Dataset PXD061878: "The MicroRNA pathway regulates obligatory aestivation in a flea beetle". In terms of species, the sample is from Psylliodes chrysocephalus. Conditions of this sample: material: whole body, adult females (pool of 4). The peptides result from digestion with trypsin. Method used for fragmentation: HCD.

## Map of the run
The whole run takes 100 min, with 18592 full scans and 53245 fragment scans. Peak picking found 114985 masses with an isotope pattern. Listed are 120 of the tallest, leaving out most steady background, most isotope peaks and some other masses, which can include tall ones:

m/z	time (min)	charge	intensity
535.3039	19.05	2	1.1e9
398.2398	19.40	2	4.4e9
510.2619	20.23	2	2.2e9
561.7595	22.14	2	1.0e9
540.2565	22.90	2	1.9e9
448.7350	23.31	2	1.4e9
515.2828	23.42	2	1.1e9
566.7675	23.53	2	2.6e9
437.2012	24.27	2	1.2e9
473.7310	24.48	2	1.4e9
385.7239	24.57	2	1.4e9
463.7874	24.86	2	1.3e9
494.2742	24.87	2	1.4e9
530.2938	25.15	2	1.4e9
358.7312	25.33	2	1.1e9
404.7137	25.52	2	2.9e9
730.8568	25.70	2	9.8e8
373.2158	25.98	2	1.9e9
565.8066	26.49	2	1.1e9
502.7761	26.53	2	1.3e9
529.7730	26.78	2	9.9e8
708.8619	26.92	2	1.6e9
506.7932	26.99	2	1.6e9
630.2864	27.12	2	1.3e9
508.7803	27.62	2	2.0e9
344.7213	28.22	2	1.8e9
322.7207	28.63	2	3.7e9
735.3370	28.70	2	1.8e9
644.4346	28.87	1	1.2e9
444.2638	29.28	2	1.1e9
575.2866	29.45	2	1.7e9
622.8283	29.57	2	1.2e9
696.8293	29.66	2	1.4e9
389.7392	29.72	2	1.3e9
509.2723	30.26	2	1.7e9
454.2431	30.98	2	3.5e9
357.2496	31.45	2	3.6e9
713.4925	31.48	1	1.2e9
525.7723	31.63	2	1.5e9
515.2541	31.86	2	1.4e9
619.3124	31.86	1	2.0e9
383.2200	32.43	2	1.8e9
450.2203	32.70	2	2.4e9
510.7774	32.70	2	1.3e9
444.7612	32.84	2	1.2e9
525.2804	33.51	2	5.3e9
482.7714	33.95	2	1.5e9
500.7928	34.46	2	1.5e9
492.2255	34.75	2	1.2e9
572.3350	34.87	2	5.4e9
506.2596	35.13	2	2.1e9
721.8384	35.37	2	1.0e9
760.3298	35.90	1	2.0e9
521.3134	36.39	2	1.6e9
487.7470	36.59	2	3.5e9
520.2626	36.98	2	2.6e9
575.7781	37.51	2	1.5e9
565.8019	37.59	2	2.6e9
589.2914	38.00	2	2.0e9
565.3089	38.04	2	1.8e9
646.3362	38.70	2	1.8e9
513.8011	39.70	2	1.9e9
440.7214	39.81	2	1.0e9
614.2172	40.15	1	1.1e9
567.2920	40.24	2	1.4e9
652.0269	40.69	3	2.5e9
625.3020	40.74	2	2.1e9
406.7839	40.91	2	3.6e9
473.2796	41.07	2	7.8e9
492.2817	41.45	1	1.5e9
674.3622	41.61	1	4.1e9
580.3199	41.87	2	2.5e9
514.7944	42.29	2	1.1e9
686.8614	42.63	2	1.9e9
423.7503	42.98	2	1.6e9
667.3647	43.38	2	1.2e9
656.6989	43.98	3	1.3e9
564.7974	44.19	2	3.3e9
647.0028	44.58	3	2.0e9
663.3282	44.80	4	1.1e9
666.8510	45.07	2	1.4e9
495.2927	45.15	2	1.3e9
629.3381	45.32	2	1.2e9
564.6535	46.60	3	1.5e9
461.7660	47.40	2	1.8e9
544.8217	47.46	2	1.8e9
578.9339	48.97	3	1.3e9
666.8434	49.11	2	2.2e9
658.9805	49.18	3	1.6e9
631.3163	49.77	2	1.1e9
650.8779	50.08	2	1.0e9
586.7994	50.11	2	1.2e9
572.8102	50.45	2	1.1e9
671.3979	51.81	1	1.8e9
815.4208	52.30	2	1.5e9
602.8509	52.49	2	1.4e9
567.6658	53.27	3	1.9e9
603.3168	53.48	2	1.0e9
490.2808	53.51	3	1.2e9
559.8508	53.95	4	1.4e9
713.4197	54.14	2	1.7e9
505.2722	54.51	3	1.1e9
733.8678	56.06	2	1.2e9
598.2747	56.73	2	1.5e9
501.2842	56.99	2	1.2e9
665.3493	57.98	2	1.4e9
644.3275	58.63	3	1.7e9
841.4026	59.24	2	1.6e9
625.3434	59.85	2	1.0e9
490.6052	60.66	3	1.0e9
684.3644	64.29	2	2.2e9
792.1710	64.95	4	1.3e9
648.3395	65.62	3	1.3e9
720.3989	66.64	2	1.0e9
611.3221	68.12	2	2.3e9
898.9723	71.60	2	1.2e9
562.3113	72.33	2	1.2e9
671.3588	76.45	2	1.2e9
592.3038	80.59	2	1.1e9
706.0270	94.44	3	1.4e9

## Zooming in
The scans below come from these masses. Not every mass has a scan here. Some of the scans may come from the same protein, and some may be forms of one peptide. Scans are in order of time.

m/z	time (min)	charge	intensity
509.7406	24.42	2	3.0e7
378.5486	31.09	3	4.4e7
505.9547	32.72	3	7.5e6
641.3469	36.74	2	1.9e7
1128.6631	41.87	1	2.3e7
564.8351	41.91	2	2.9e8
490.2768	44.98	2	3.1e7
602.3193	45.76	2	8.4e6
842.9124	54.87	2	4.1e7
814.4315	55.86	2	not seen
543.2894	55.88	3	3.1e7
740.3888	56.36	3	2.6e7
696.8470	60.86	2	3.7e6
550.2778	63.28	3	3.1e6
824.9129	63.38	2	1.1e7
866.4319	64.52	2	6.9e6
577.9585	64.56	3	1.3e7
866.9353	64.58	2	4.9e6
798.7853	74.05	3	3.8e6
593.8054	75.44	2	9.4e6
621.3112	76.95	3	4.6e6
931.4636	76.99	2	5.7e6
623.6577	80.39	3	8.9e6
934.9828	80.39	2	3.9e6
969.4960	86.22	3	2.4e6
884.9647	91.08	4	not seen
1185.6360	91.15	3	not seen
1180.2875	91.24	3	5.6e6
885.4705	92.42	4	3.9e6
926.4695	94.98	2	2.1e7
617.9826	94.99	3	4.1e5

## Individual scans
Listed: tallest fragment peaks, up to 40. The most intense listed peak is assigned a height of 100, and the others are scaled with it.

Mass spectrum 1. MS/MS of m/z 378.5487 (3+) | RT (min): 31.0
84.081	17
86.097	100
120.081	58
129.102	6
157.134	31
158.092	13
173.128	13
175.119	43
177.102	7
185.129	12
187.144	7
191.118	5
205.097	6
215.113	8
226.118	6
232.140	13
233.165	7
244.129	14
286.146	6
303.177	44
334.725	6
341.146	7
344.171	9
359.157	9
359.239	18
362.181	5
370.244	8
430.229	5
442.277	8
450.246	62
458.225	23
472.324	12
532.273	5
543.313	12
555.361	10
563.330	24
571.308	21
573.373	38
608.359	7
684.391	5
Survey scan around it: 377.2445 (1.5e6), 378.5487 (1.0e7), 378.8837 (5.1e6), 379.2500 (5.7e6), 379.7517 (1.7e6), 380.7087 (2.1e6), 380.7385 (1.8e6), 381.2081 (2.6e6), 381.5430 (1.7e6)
Marked peaks:
175.119: y1
232.140: y2
303.177: y3
450.246: y4
563.330: y5
244.129: b2
359.157: b3
458.225: b4
571.308: b5
684.391: b6
158.092: y1-17
215.113: y2-17
226.118: b2-18
341.146: b3-18
430.229: a4
543.313: a5
84.081: K-17 immonium
86.097: L/I immonium
120.081: F immonium
Proposed peptide: KDDVILFAGR, probability 50%; alternatively KDDVIIFAGR, probability 50%
Mass alone cannot separate the I and L versions.
From: Serpin domain-containing protein (PSYICH_LOCUS8965, A0A9P0GFL0)

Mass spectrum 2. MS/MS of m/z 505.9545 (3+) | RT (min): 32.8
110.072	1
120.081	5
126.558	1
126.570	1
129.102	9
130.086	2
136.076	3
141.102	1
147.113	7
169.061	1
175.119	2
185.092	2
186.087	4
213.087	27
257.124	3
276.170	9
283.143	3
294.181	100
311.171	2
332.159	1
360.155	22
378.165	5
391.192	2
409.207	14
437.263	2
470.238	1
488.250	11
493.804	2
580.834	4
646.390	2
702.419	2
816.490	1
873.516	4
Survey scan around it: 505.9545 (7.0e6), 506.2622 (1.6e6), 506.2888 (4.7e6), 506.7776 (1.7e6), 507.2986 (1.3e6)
Marked peaks:
175.119: y1
646.390: y5
816.490: y7
873.516: y8
437.263: y8^2+
493.804: y9^2+
580.834: y11^2+
186.087: b2
257.124: b3
169.061: b2-17
Proposed peptide: ANAVSSLGGITELKR, probability 90%
From: BRO1 domain-containing protein (PSYICH_LOCUS7960, A0A9P0CPY3)

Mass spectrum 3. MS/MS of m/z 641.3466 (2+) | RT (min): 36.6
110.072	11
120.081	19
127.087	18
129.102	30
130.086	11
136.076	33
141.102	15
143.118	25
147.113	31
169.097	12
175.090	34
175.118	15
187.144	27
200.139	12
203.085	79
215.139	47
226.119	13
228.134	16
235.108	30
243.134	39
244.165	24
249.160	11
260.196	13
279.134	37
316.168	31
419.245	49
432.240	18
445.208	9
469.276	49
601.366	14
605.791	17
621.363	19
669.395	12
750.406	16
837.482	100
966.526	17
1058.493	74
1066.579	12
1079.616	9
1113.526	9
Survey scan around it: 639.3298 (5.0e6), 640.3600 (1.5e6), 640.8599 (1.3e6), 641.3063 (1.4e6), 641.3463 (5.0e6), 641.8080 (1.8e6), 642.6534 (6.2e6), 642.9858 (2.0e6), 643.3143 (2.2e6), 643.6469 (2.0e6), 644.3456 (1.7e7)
Marked peaks:
147.113: y1
244.165: y2
469.276: y4
669.395: y6
837.482: y8
419.245: y8^2+
966.526: y9
1079.616: y10
203.085: b2
316.168: b3
445.208: b4
129.102: y1-18
130.086: y1-17
175.090: a2
141.102: internal PA-28
169.097: internal PA
215.139: internal IE-28
226.119: internal PQ
243.134: internal IE
Proposed peptide: AMIEPASLPQPK, probability 99%
From: Serpin domain-containing protein (PSYICH_LOCUS8965, A0A9P0GFL0)

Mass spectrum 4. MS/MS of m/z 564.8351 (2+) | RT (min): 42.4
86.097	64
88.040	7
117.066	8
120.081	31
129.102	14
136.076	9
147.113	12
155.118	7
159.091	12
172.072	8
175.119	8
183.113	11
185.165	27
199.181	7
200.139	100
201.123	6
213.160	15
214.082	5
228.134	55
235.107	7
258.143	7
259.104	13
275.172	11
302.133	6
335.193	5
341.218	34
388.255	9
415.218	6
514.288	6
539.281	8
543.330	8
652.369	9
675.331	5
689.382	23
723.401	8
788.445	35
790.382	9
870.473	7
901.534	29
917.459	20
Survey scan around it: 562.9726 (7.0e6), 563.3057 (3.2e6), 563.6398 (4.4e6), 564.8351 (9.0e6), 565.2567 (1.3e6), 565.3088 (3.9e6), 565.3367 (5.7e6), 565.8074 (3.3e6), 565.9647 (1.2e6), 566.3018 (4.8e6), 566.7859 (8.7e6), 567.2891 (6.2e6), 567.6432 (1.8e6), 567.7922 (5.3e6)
Marked peaks:
147.113: y1
275.172: y2
388.255: y3
689.382: y6
788.445: y7
901.534: y8
228.134: b2
341.218: b3
129.102: y1-18
258.143: y2-17
723.401: b7-18
200.139: a2
185.165: internal LV-28
213.160: internal LV
302.133: internal VSD
415.218: internal LVSD
86.097: L/I immonium
88.040: D immonium
Proposed peptide: NLLVSDVIQK, probability 99%
From: Serpin domain-containing protein (PSYICH_LOCUS8965, A0A9P0GFL0)

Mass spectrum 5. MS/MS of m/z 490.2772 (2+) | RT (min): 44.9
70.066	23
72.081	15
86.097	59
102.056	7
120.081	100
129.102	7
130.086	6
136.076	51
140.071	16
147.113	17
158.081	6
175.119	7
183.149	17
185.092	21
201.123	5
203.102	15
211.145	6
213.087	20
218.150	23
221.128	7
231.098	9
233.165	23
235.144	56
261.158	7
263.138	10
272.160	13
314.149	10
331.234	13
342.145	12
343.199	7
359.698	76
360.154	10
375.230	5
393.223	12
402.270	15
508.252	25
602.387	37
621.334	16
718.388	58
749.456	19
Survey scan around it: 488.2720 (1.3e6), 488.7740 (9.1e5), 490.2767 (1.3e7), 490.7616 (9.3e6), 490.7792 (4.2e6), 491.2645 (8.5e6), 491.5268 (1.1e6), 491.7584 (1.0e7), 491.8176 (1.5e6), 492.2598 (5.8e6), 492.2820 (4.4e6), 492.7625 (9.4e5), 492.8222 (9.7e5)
Marked peaks:
147.113: y1
218.150: y2
331.234: y3
402.270: y4
602.387: y6
749.456: y7
375.230: y7^2+
231.098: b2
129.102: y1-18
130.086: y1-17
201.123: y2-17
213.087: b2-18
360.154: b3-18
102.056: a1
203.102: a2
233.165: internal FL-28
261.158: internal FL
272.160: internal LSA
343.199: internal SALA
86.097: L/I immonium
120.081: F immonium
Proposed peptide: ETFLSALAK, probability 99%
From: BRO1 domain-containing protein (PSYICH_LOCUS7960, A0A9P0CPY3)

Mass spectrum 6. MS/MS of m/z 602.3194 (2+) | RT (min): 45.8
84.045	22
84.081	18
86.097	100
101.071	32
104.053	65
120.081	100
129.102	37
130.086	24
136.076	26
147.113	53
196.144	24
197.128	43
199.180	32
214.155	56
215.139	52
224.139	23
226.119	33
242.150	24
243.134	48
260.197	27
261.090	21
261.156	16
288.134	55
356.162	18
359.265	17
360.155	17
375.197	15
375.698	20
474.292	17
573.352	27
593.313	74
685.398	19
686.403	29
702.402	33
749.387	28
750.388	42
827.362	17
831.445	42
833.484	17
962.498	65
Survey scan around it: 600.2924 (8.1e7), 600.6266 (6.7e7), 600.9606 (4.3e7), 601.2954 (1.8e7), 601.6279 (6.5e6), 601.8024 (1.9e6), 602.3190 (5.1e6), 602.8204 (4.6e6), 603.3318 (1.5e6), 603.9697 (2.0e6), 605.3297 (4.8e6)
Marked peaks:
147.113: y1
260.197: y2
359.265: y3
474.292: y4
702.402: y6
831.445: y7
242.150: b2
129.102: y1-18
130.086: y1-17
224.139: b2-18
356.162: b3-17
827.362: b7-18
101.071: a1
214.155: a2
593.313: p-18^2+
261.090: internal ME
84.045: E-18 immonium
84.081: K-17 immonium
86.097: L/I immonium
104.053: M immonium
Proposed peptide: QLMEEVDVLK, probability 99%
From: BRO1 domain-containing protein (PSYICH_LOCUS7960, A0A9P0CPY3)

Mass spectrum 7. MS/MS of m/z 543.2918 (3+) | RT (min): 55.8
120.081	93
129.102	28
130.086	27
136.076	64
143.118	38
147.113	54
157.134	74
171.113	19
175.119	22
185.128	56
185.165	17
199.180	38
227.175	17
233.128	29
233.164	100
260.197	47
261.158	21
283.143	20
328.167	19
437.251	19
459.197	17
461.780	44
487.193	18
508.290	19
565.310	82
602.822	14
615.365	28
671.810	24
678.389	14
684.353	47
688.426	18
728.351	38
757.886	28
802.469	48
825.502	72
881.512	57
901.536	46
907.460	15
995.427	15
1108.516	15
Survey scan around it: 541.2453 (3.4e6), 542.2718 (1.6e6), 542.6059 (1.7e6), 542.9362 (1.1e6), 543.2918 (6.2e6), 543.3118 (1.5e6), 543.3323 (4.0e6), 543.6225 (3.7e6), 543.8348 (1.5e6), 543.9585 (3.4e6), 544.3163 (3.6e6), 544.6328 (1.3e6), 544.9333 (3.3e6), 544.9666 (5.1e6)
Marked peaks:
147.113: y1
260.197: y2
881.512: y7
602.822: y10^2+
684.353: y11^2+
757.886: y12^2+
261.158: b2
129.102: y1-18
130.086: y1-17
233.164: a2
487.193: internal YADH
120.081: F immonium
136.076: Y immonium
Proposed peptide: IFYADHPFTYLIK, probability 99%
From: Serpin domain-containing protein (PSYICH_LOCUS8965, A0A9P0GFL0)

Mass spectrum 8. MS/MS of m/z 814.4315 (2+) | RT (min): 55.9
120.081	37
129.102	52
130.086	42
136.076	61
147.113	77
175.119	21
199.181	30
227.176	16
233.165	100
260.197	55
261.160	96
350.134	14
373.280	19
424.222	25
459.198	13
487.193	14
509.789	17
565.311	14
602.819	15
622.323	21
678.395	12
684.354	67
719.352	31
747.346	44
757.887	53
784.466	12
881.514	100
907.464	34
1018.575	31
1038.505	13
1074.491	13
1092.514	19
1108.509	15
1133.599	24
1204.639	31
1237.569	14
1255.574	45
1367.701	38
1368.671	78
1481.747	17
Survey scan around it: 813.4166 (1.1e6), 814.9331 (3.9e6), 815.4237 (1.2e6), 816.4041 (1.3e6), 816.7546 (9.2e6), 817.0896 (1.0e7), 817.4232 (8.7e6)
The same neutral mass as scan 7, at another charge and at about the same time. The peaks in common include that scan's b2, y1, y2, y7, y10^2+, y11^2+ and y12^2+.
Marked peaks:
147.113: y1
260.197: y2
373.280: y3
784.466: y6
881.514: y7
1018.575: y8
509.789: y8^2+
1133.599: y9
1204.639: y10
602.819: y10^2+
1367.701: y11
684.354: y11^2+
757.887: y12^2+
261.160: b2
424.222: b3
747.346: b6
1092.514: b9
1255.574: b10
1368.671: b11
1481.747: b12
129.102: y1-18
130.086: y1-17
1237.569: b10-18
233.165: a2
719.352: a6
199.181: internal LI-28
227.176: internal LI
350.134: internal YAD
487.193: internal YADH
622.323: internal PFTYL
120.081: F immonium
136.076: Y immonium
Proposed peptide: IFYADHPFTYLIK, probability 99%
From: Serpin domain-containing protein (PSYICH_LOCUS8965, A0A9P0GFL0)

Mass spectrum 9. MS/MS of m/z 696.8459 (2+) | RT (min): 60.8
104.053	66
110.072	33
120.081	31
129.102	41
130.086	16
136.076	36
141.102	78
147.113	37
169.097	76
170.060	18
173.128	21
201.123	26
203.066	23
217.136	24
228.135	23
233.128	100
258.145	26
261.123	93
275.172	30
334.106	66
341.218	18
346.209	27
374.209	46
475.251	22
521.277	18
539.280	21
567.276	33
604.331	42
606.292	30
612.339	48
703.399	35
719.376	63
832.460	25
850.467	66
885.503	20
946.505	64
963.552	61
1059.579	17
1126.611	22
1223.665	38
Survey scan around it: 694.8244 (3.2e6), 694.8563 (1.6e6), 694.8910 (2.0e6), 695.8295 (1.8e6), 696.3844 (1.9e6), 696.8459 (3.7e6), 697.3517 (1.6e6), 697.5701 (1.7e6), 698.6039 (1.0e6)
Marked peaks:
147.113: y1
275.172: y2
346.209: y3
475.251: y4
606.292: y5
719.376: y6
832.460: y7
946.505: y8
1059.579: y9
203.066: b2
334.106: b3
129.102: y1-18
130.086: y1-17
258.145: y2-17
341.218: internal INI
104.053: M immonium
Proposed peptide: SDMINILMEAQK, probability 99%
From: Cytochrome P450 (PSYICH_LOCUS13361, A0A9P0DB39)

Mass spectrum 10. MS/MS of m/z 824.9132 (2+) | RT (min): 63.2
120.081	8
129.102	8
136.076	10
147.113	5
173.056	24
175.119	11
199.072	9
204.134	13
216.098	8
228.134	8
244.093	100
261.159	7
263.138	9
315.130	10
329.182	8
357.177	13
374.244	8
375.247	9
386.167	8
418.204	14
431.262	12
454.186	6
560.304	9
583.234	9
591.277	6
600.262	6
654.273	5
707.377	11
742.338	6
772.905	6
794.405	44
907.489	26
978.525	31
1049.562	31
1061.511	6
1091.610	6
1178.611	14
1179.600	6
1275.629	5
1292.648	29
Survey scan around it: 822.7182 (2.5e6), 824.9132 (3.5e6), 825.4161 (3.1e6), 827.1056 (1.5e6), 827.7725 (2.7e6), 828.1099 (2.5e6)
Marked peaks:
147.113: y1
204.134: y2
431.262: y4
560.304: y5
707.377: y6
794.405: y7
907.489: y8
978.525: y9
1049.562: y10
1178.611: y11
1292.648: y12
173.056: b2
244.093: b3
357.177: b4
600.262: b6
742.338: b8
129.102: y1-18
1275.629: y12-17
583.234: b6-17
654.273: b7-17
216.098: a3
329.182: a4
228.134: internal IN
315.130: internal NEA
386.167: internal NEAA
120.081: F immonium
Proposed peptide: DGAINEAAISFENLGK, probability 99%
From: BRO1 domain-containing protein (PSYICH_LOCUS7960, A0A9P0CPY3)

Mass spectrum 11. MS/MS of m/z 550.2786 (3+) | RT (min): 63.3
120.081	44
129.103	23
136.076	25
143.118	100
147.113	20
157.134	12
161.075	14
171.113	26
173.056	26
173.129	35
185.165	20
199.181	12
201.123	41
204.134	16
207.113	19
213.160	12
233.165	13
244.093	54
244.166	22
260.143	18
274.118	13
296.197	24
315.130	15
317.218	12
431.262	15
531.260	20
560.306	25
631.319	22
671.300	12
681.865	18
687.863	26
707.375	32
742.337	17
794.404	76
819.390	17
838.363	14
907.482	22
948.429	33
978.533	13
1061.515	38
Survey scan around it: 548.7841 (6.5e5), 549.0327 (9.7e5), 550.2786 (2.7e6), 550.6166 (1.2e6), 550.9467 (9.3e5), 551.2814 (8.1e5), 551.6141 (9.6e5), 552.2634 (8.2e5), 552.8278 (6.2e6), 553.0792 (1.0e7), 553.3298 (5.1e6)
Same neutral mass as scan 10, in a different charge state and at about the same time. Recurring here: scan 10's y1, y2, y4, y5, y6, y7, y8 and y9.
Marked peaks:
147.113: y1
204.134: y2
317.218: y3
431.262: y4
560.306: y5
707.375: y6
794.404: y7
907.482: y8
978.533: y9
173.056: b2
244.093: b3
671.300: b7
742.337: b8
129.103: y1-18
315.130: internal NEA
120.081: F immonium
Proposed peptide: DGAINEAAISFENLGK, probability 99%
From: BRO1 domain-containing protein (PSYICH_LOCUS7960, A0A9P0CPY3)

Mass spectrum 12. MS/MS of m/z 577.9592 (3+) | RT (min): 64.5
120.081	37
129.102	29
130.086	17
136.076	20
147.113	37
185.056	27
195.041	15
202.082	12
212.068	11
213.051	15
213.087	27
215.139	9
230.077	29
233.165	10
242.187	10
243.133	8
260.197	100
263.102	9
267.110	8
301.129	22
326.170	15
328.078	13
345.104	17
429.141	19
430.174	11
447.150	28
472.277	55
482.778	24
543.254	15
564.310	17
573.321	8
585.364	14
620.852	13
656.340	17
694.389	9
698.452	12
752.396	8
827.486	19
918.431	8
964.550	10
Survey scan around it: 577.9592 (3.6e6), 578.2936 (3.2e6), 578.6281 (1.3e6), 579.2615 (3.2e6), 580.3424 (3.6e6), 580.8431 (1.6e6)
Marked peaks:
147.113: y1
260.197: y2
472.277: y4
585.364: y5
698.452: y6
827.486: y7
964.550: y8
482.778: y8^2+
564.310: y9^2+
620.852: y10^2+
694.389: y11^2+
230.077: b2
345.104: b3
129.102: y1-18
130.086: y1-17
242.187: y2-18
212.068: b2-18
213.051: b2-17
328.078: b3-17
202.082: a2
213.087: internal PD
215.139: internal EI-28
243.133: internal EI
263.102: internal DF
267.110: internal HE
301.129: internal YH
326.170: internal IPD
430.174: internal YHE
543.254: internal IYHE
120.081: F immonium
136.076: Y immonium
Proposed peptide: DNDFIYHEIIPDIK, probability 99%
From: BRO1 domain-containing protein (PSYICH_LOCUS7960, A0A9P0CPY3)

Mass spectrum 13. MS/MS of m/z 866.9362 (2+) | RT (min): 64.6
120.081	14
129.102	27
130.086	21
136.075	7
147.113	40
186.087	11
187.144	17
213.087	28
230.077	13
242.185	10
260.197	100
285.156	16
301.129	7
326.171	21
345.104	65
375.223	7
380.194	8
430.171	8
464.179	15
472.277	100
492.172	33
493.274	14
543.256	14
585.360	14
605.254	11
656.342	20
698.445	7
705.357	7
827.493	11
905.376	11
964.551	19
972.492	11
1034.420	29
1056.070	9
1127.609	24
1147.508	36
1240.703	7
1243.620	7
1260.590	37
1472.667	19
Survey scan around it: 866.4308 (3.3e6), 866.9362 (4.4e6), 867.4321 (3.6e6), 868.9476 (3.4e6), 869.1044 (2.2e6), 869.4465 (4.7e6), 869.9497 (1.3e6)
Marked peaks:
147.113: y1
260.197: y2
375.223: y3
472.277: y4
585.360: y5
698.445: y6
827.493: y7
964.551: y8
1127.609: y9
1240.703: y10
230.077: b2
345.104: b3
492.172: b4
605.254: b5
905.376: b7
1034.420: b8
1147.508: b9
1260.590: b10
1472.667: b12
129.102: y1-18
130.086: y1-17
242.185: y2-18
464.179: a4
213.087: internal PD
301.129: internal YH
326.171: internal IPD
380.194: internal HEI
430.171: internal YHE
493.274: internal HEII
543.256: internal IYHE
120.081: F immonium
136.075: Y immonium
Proposed peptide: DNDFIYHEIIPDIK with an M+1 precursor, probability 99%
From: BRO1 domain-containing protein (PSYICH_LOCUS7960, A0A9P0CPY3)

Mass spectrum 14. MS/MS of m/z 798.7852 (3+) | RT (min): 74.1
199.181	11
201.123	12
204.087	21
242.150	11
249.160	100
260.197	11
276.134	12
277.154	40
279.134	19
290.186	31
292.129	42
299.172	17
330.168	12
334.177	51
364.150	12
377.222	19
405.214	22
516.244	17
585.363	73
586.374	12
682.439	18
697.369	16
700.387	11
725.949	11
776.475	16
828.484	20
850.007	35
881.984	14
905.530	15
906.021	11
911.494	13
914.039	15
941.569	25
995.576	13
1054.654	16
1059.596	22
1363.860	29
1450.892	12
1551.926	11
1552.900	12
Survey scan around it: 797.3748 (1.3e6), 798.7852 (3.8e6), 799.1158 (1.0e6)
Marked peaks:
260.197: y2
585.363: y5
700.387: y6
828.484: y7
941.569: y8
1054.654: y9
1363.860: y12
682.439: y12^2+
1450.892: y13
725.949: y13^2+
1551.926: y14
776.475: y14^2+
850.007: y15^2+
914.039: y16^2+
995.576: y17^2+
1059.596: y19^2+
277.154: b2
334.177: b3
405.214: b4
905.530: y16-17^2+
249.160: a2
377.222: a4
242.150: internal LGA
276.134: internal QF
292.129: internal YQ
Proposed peptide: YLGAYQFTSPVLIIKDPDLIK, probability 99%
From: Cytochrome P450 (PSYICH_LOCUS13361, A0A9P0DB39)

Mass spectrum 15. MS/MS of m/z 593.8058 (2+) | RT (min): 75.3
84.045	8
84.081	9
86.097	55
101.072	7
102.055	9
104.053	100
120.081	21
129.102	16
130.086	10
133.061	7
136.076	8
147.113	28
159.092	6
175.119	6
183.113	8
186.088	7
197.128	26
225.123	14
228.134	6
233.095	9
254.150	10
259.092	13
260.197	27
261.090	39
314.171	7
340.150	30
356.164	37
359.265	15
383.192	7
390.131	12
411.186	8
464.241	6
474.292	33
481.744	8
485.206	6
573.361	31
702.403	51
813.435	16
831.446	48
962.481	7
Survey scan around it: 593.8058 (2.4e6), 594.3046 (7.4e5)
Against scan 6, this peptide measures about 17.03 Da lighter. Shared peaks include that scan's y1, y2, y3, y4, y6 and y7. Shifted by that mass: that scan's b2 to 225.123.
Marked peaks:
147.113: y1
260.197: y2
359.265: y3
474.292: y4
573.361: y5
702.403: y6
831.446: y7
962.481: y8
481.744: y8^2+
225.123: b2
356.164: b3
485.206: b4
129.102: y1-18
130.086: y1-17
813.435: y7-18
84.045: a1
197.128: a2
233.095: internal ME-28
259.092: internal EE
261.090: internal ME
314.171: internal VDV
390.131: internal MEE
84.081: K-17 immonium
86.097: L/I immonium
101.072: Q immonium
102.055: E immonium
104.053: M immonium
Proposed peptide: (-17.03)-QLMEEVDVLK, probability 99%
From: BRO1 domain-containing protein (PSYICH_LOCUS7960, A0A9P0CPY3)

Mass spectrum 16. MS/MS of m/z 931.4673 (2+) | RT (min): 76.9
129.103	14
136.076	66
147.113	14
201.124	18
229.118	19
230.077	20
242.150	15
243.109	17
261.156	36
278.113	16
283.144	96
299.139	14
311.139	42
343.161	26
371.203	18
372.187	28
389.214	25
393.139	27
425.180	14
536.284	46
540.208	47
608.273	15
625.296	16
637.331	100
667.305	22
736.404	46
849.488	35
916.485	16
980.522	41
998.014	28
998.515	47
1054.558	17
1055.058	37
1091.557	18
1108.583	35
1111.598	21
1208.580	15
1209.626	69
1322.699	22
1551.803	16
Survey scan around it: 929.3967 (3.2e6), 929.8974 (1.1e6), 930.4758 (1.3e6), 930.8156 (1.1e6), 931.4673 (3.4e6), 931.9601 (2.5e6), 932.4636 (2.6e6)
Marked peaks:
147.113: y1
261.156: y2
389.214: y3
536.284: y4
637.331: y5
736.404: y6
849.488: y7
980.522: y8
1108.583: y9
1209.626: y10
1322.699: y11
1551.803: y13
311.139: b2
425.180: b3
540.208: b4
129.103: y1-18
371.203: y3-18
372.187: y3-17
1091.557: y9-17
1208.580: b10-17
283.144: a2
201.124: internal VT
229.118: internal DL
230.077: internal ND
243.109: internal QN
278.113: internal YN
343.161: internal NDL
393.139: internal YND
136.076: Y immonium
Proposed peptide: FYNDLTQMLVTFQNK, probability 90%
From: BRO1 domain-containing protein (PSYICH_LOCUS7960, A0A9P0CPY3)

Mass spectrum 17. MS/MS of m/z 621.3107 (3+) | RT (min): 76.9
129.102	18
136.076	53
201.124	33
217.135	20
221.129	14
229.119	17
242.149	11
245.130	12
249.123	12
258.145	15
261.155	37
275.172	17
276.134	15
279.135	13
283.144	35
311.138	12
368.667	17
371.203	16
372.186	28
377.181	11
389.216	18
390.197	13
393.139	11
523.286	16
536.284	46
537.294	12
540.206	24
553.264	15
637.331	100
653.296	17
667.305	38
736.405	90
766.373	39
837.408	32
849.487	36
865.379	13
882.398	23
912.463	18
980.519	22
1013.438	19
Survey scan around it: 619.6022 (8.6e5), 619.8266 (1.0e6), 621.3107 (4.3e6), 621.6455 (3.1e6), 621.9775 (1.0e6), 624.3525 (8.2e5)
The same neutral mass as scan 16, at another charge and at about the same time. Shared peaks include scan 16's b4, y2, y3, y4, y5, y6, y7 and y8.
Marked peaks:
261.155: y2
389.216: y3
536.284: y4
637.331: y5
736.405: y6
849.487: y7
980.519: y8
311.138: b2
540.206: b4
653.296: b5
882.398: b7
1013.438: b8
129.102: y1-18
371.203: y3-18
372.186: y3-17
865.379: b7-17
283.144: a2
201.124: internal VT
217.135: internal ML-28
221.129: internal TF-28
229.119: internal DL
245.130: internal ML
249.123: internal TF
276.134: internal FQ
377.181: internal TFQ
393.139: internal YND
136.076: Y immonium
Proposed peptide: FYNDLTQMLVTFQNK, probability 99%
From: BRO1 domain-containing protein (PSYICH_LOCUS7960, A0A9P0CPY3)

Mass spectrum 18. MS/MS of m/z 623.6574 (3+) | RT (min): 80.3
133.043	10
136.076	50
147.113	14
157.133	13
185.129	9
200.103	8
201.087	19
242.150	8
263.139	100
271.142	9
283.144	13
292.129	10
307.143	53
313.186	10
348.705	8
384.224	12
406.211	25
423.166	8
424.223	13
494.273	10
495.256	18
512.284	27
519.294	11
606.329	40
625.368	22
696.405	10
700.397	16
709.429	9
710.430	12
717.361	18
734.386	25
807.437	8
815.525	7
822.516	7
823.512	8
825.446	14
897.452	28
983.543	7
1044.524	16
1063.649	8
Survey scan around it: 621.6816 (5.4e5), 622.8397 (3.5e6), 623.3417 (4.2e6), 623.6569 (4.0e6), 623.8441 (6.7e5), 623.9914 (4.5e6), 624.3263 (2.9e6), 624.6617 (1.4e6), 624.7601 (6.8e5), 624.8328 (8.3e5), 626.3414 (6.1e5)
Marked peaks:
147.113: y1
307.143: y2
406.211: y3
519.294: y4
606.329: y5
734.386: y6
897.452: y7
1044.524: y8
200.103: b2
271.142: b3
384.224: b4
512.284: b6
625.368: b7
696.405: b8
825.446: b9
717.361: y6-17
424.223: b5-17
494.273: b6-18
495.256: b6-17
807.437: b9-18
157.133: internal AL-28
185.129: internal AL
201.087: internal AE
242.150: internal ALG
292.129: internal YQ
313.186: internal AALG
133.043: C(cam) immonium
136.076: Y immonium
Proposed peptide: QAALGAIAEFYQSLVC(+57.02)K, probability 99%
From: BRO1 domain-containing protein (PSYICH_LOCUS7960, A0A9P0CPY3)

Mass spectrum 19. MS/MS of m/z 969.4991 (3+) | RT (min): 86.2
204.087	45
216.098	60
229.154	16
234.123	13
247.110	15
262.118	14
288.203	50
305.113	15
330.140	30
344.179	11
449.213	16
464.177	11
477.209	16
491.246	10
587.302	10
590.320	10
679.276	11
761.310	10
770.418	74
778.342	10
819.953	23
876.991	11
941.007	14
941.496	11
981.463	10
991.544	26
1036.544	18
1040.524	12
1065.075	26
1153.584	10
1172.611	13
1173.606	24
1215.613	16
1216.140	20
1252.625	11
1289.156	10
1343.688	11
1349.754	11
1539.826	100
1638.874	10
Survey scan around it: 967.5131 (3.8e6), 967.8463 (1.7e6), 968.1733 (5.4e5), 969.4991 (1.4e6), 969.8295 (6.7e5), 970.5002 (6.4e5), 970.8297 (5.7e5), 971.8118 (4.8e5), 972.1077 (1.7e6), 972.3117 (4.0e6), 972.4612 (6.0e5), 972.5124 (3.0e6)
Marked peaks:
288.203: y2
1036.544: y9
1173.606: y10
587.302: y10^2+
1343.688: y12
1539.826: y14
770.418: y14^2+
1638.874: y15
819.953: y15^2+
941.007: y17^2+
991.544: y18^2+
1065.075: y19^2+
1289.156: y23^2+
216.098: b2
330.140: b3
477.209: b4
679.276: b6
778.342: b7
1252.625: b23^2+
761.310: b7-17
449.213: a4
234.123: internal NF-28
262.118: internal NF
344.179: internal TEL
464.177: internal NFSD
491.246: internal FTEL
Proposed peptide: SQNFSDVFTELVPVAVHQALASYDIR, probability 99%
From: BRO1 domain-containing protein (PSYICH_LOCUS7960, A0A9P0CPY3)

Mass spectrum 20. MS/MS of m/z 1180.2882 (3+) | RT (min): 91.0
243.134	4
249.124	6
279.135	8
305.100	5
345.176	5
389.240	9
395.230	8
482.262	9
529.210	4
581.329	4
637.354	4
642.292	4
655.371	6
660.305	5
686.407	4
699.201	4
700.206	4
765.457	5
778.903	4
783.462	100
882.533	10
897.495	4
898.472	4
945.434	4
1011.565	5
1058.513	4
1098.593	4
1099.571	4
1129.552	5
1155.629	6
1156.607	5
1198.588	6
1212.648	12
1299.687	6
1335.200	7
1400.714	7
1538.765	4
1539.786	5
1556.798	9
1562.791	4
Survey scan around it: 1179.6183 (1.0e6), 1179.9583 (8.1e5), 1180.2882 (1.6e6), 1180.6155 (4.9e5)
Marked peaks:
389.240: y3
686.407: y6
783.462: y7
882.533: y8
1011.565: y9
1098.593: y10
1155.629: y11
1212.648: y12
1299.687: y13
1400.714: y14
660.305: b6
945.434: b9
1058.513: b10
1129.552: b11
1556.798: b15
765.457: y7-18
898.472: y18-17^2+
529.210: b5-18
642.292: b6-18
1198.588: b12-18
1538.765: b15-18
1539.786: b15-17
243.134: internal IE
345.176: internal VTSG
395.230: internal PPSI
482.262: internal PAAIE
581.329: internal PAAIEV
637.354: internal PPSILE
Proposed peptide: EASQMLN(+0.98)GLLASLNLPAAIEVTSGGSEVPPSILEK with an M+2 precursor, probability 90%
From: BRO1 domain-containing protein (PSYICH_LOCUS7960, A0A9P0CPY3)

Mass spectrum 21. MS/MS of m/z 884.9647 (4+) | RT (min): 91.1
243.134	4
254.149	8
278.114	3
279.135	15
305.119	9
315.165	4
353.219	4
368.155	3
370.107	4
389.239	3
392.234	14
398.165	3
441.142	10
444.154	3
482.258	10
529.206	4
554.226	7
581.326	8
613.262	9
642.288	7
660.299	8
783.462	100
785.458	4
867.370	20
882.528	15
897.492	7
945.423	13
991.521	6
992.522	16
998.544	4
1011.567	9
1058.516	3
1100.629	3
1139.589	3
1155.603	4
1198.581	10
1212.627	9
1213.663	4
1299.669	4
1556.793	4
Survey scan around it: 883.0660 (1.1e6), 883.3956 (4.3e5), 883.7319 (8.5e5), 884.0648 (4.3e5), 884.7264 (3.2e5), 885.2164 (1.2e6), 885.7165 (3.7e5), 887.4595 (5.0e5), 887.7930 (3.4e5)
Marked peaks:
389.239: y3
783.462: y7
392.234: y7^2+
882.528: y8
1011.567: y9
1155.603: y11
1212.627: y12
1299.669: y13
660.299: b6
945.423: b9
1058.516: b10
1556.793: b15
398.165: b4-18
529.206: b5-18
642.288: b6-18
1198.581: b12-18
243.134: internal IE
315.165: internal SLN
353.219: internal LPAA
482.258: internal PAAIE
581.326: internal PAAIEV
Proposed peptide: EASQMLN(+0.98)GLLASLNLPAAIEVTSGGSEVPPSILEK, probability 85%
From: BRO1 domain-containing protein (PSYICH_LOCUS7960, A0A9P0CPY3)

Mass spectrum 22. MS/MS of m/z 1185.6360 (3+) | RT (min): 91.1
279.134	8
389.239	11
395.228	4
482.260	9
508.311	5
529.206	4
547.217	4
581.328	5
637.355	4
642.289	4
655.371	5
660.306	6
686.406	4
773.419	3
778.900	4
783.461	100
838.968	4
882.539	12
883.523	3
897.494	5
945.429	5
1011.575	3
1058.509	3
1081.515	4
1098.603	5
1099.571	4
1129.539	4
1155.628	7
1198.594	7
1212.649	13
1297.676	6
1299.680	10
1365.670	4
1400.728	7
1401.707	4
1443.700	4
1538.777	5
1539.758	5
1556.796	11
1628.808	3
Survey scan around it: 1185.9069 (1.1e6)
Marked peaks:
389.239: y3
686.406: y6
783.461: y7
882.539: y8
1011.575: y9
1098.603: y10
1155.628: y11
1212.649: y12
1299.680: y13
1400.728: y14
547.217: b5
660.306: b6
529.206: b5-18
642.289: b6-18
1538.777: b15-17
395.228: internal PPSI
508.311: internal PPSIL
637.355: internal PPSILE
Proposed peptide: EASQMLNGLLASLNLP(+15.99)AAIEVTSGGSEVPPSILEK with an M+3 precursor, probability 90%
From: BRO1 domain-containing protein (PSYICH_LOCUS7960, A0A9P0CPY3)

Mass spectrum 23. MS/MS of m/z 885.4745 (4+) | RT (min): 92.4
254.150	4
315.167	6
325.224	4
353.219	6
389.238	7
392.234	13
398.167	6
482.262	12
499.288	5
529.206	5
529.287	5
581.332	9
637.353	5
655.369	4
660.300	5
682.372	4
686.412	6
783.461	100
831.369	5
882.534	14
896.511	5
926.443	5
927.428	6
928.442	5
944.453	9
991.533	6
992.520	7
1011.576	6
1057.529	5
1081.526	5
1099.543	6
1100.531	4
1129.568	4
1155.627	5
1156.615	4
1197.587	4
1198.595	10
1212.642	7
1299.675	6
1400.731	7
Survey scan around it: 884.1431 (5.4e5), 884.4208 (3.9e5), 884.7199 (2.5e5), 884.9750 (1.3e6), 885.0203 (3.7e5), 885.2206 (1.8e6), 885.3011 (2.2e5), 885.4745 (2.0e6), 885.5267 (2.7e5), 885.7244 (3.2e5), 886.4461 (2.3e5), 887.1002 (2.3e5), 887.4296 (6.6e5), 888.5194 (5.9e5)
Marked peaks:
389.238: y3
686.412: y6
783.461: y7
392.234: y7^2+
882.534: y8
1011.576: y9
1155.627: y11
1212.642: y12
1299.675: y13
1400.731: y14
660.300: b6
831.369: b8
944.453: b9
1057.529: b10
398.167: b4-18
529.206: b5-18
926.443: b9-18
927.428: b9-17
1197.587: b12-18
1198.595: b12-17
315.167: internal SLN
353.219: internal LPAA
482.262: internal PAAIE
581.332: internal PAAIEV
637.353: internal PPSILE
Proposed peptide: EASQMLNGLLASLNLPAAIEVTSGGSEVPPSILEK with an M+3 precursor, probability 85%
From: BRO1 domain-containing protein (PSYICH_LOCUS7960, A0A9P0CPY3)

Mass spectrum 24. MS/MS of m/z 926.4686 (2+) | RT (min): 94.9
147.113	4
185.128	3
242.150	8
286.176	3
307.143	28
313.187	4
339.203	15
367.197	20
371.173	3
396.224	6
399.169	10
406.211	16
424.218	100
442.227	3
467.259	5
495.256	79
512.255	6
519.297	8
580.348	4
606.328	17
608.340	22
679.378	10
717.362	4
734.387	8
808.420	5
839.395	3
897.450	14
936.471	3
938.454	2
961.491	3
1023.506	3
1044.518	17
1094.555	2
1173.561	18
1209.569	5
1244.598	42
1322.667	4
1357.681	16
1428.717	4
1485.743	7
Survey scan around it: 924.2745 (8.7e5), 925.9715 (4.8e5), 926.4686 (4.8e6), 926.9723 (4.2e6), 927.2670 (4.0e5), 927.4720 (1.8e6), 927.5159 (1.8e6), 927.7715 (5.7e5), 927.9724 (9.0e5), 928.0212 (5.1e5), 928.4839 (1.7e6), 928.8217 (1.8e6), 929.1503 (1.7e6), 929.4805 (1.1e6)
Relative to scan 18, the neutral mass is about 17.03 Da lighter. Recurring here: scan 18's y1, y2, y3, y4, y5, y6, y7 and y8. Moved by the same mass: scan 18's b4 to 367.197, b6 to 495.256, b7 to 608.340, b8 to 679.378, b9 to 808.420.
Marked peaks:
147.113: y1
307.143: y2
406.211: y3
519.297: y4
606.328: y5
734.387: y6
897.450: y7
1044.518: y8
1173.561: y9
1244.598: y10
1357.681: y11
1428.717: y12
1485.743: y13
367.197: b4
424.218: b5
495.256: b6
608.340: b7
679.378: b8
808.420: b9
717.362: y6-17
938.454: b10-17
339.203: a4
396.224: a5
467.259: a6
580.348: a7
185.128: internal AL
242.150: internal ALG
313.187: internal AALG
Proposed peptide: (-17.03)-QAALGAIAEFYQSLVC(+57.02)K, probability 99%
From: BRO1 domain-containing protein (PSYICH_LOCUS7960, A0A9P0CPY3)

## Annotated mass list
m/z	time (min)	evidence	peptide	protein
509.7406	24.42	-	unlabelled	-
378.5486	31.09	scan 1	KDDVILFAGR (I or L uncertain)	Serpin domain-containing protein (A0A9P0GFL0)
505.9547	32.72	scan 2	ANAVSSLGGITELKR	BRO1 domain-containing protein (A0A9P0CPY3)
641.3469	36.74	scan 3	AMIEPASLPQPK	Serpin domain-containing protein (A0A9P0GFL0)
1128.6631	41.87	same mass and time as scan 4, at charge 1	NLLVSDVIQK	Serpin domain-containing protein (A0A9P0GFL0)
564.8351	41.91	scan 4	NLLVSDVIQK	Serpin domain-containing protein (A0A9P0GFL0)
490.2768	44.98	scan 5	ETFLSALAK	BRO1 domain-containing protein (A0A9P0CPY3)
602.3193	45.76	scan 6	QLMEEVDVLK	BRO1 domain-containing protein (A0A9P0CPY3)
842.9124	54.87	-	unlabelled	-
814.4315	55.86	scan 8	IFYADHPFTYLIK	Serpin domain-containing protein (A0A9P0GFL0)
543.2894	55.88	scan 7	IFYADHPFTYLIK	Serpin domain-containing protein (A0A9P0GFL0)
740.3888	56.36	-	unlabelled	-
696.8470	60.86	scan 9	SDMINILMEAQK	Cytochrome P450 (A0A9P0DB39)
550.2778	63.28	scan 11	DGAINEAAISFENLGK	BRO1 domain-containing protein (A0A9P0CPY3)
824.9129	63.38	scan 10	DGAINEAAISFENLGK	BRO1 domain-containing protein (A0A9P0CPY3)
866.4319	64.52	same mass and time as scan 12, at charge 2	DNDFIYHEIIPDIK	BRO1 domain-containing protein (A0A9P0CPY3)
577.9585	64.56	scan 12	DNDFIYHEIIPDIK	BRO1 domain-containing protein (A0A9P0CPY3)
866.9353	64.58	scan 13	DNDFIYHEIIPDIK with an M+1 precursor	BRO1 domain-containing protein (A0A9P0CPY3)
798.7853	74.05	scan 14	YLGAYQFTSPVLIIKDPDLIK	Cytochrome P450 (A0A9P0DB39)
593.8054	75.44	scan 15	(-17.03)-QLMEEVDVLK	BRO1 domain-containing protein (A0A9P0CPY3)
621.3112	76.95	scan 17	FYNDLTQMLVTFQNK	BRO1 domain-containing protein (A0A9P0CPY3)
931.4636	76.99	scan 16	FYNDLTQMLVTFQNK	BRO1 domain-containing protein (A0A9P0CPY3)
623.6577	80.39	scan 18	QAALGAIAEFYQSLVC(+57.02)K	BRO1 domain-containing protein (A0A9P0CPY3)
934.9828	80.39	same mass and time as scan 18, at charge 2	QAALGAIAEFYQSLVC(+57.02)K	BRO1 domain-containing protein (A0A9P0CPY3)
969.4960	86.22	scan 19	SQNFSDVFTELVPVAVHQALASYDIR	BRO1 domain-containing protein (A0A9P0CPY3)
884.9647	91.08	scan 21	EASQMLN(+0.98)GLLASLNLPAAIEVTSGGSEVPPSILEK	BRO1 domain-containing protein (A0A9P0CPY3)
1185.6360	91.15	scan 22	EASQMLNGLLASLNLP(+15.99)AAIEVTSGGSEVPPSILEK with an M+3 precursor	BRO1 domain-containing protein (A0A9P0CPY3)
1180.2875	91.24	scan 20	EASQMLN(+0.98)GLLASLNLPAAIEVTSGGSEVPPSILEK with an M+2 precursor	BRO1 domain-containing protein (A0A9P0CPY3)
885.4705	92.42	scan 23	EASQMLNGLLASLNLPAAIEVTSGGSEVPPSILEK with an M+3 precursor	BRO1 domain-containing protein (A0A9P0CPY3)
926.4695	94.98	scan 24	(-17.03)-QAALGAIAEFYQSLVC(+57.02)K	BRO1 domain-containing protein (A0A9P0CPY3)
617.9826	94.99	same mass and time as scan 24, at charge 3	(-17.03)-QAALGAIAEFYQSLVC(+57.02)K	BRO1 domain-containing protein (A0A9P0CPY3)

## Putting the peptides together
- Scans 1, 3, 4, 7 and 8: 4 peptides of Serpin domain-containing protein (PSYICH_LOCUS8965, A0A9P0GFL0). These scans cover residues 325-334 and 358-392 of its 397 residues.
- Scans 2, 5, 6, 10, 11, 12, 13, 15, 16, 17, 18, 19, 20, 21, 22, 23 and 24: 9 peptides of BRO1 domain-containing protein (PSYICH_LOCUS7960, A0A9P0CPY3). These scans cover residues 85-101, 149-162, 183-208, 222-271, 389-398, 417-441 and 509-523 of its 633 residues.
- Scans 9 and 14: 2 peptides of Cytochrome P450 (PSYICH_LOCUS13361, A0A9P0DB39). These scans cover residues 69-89 and 267-278 of its 528 residues.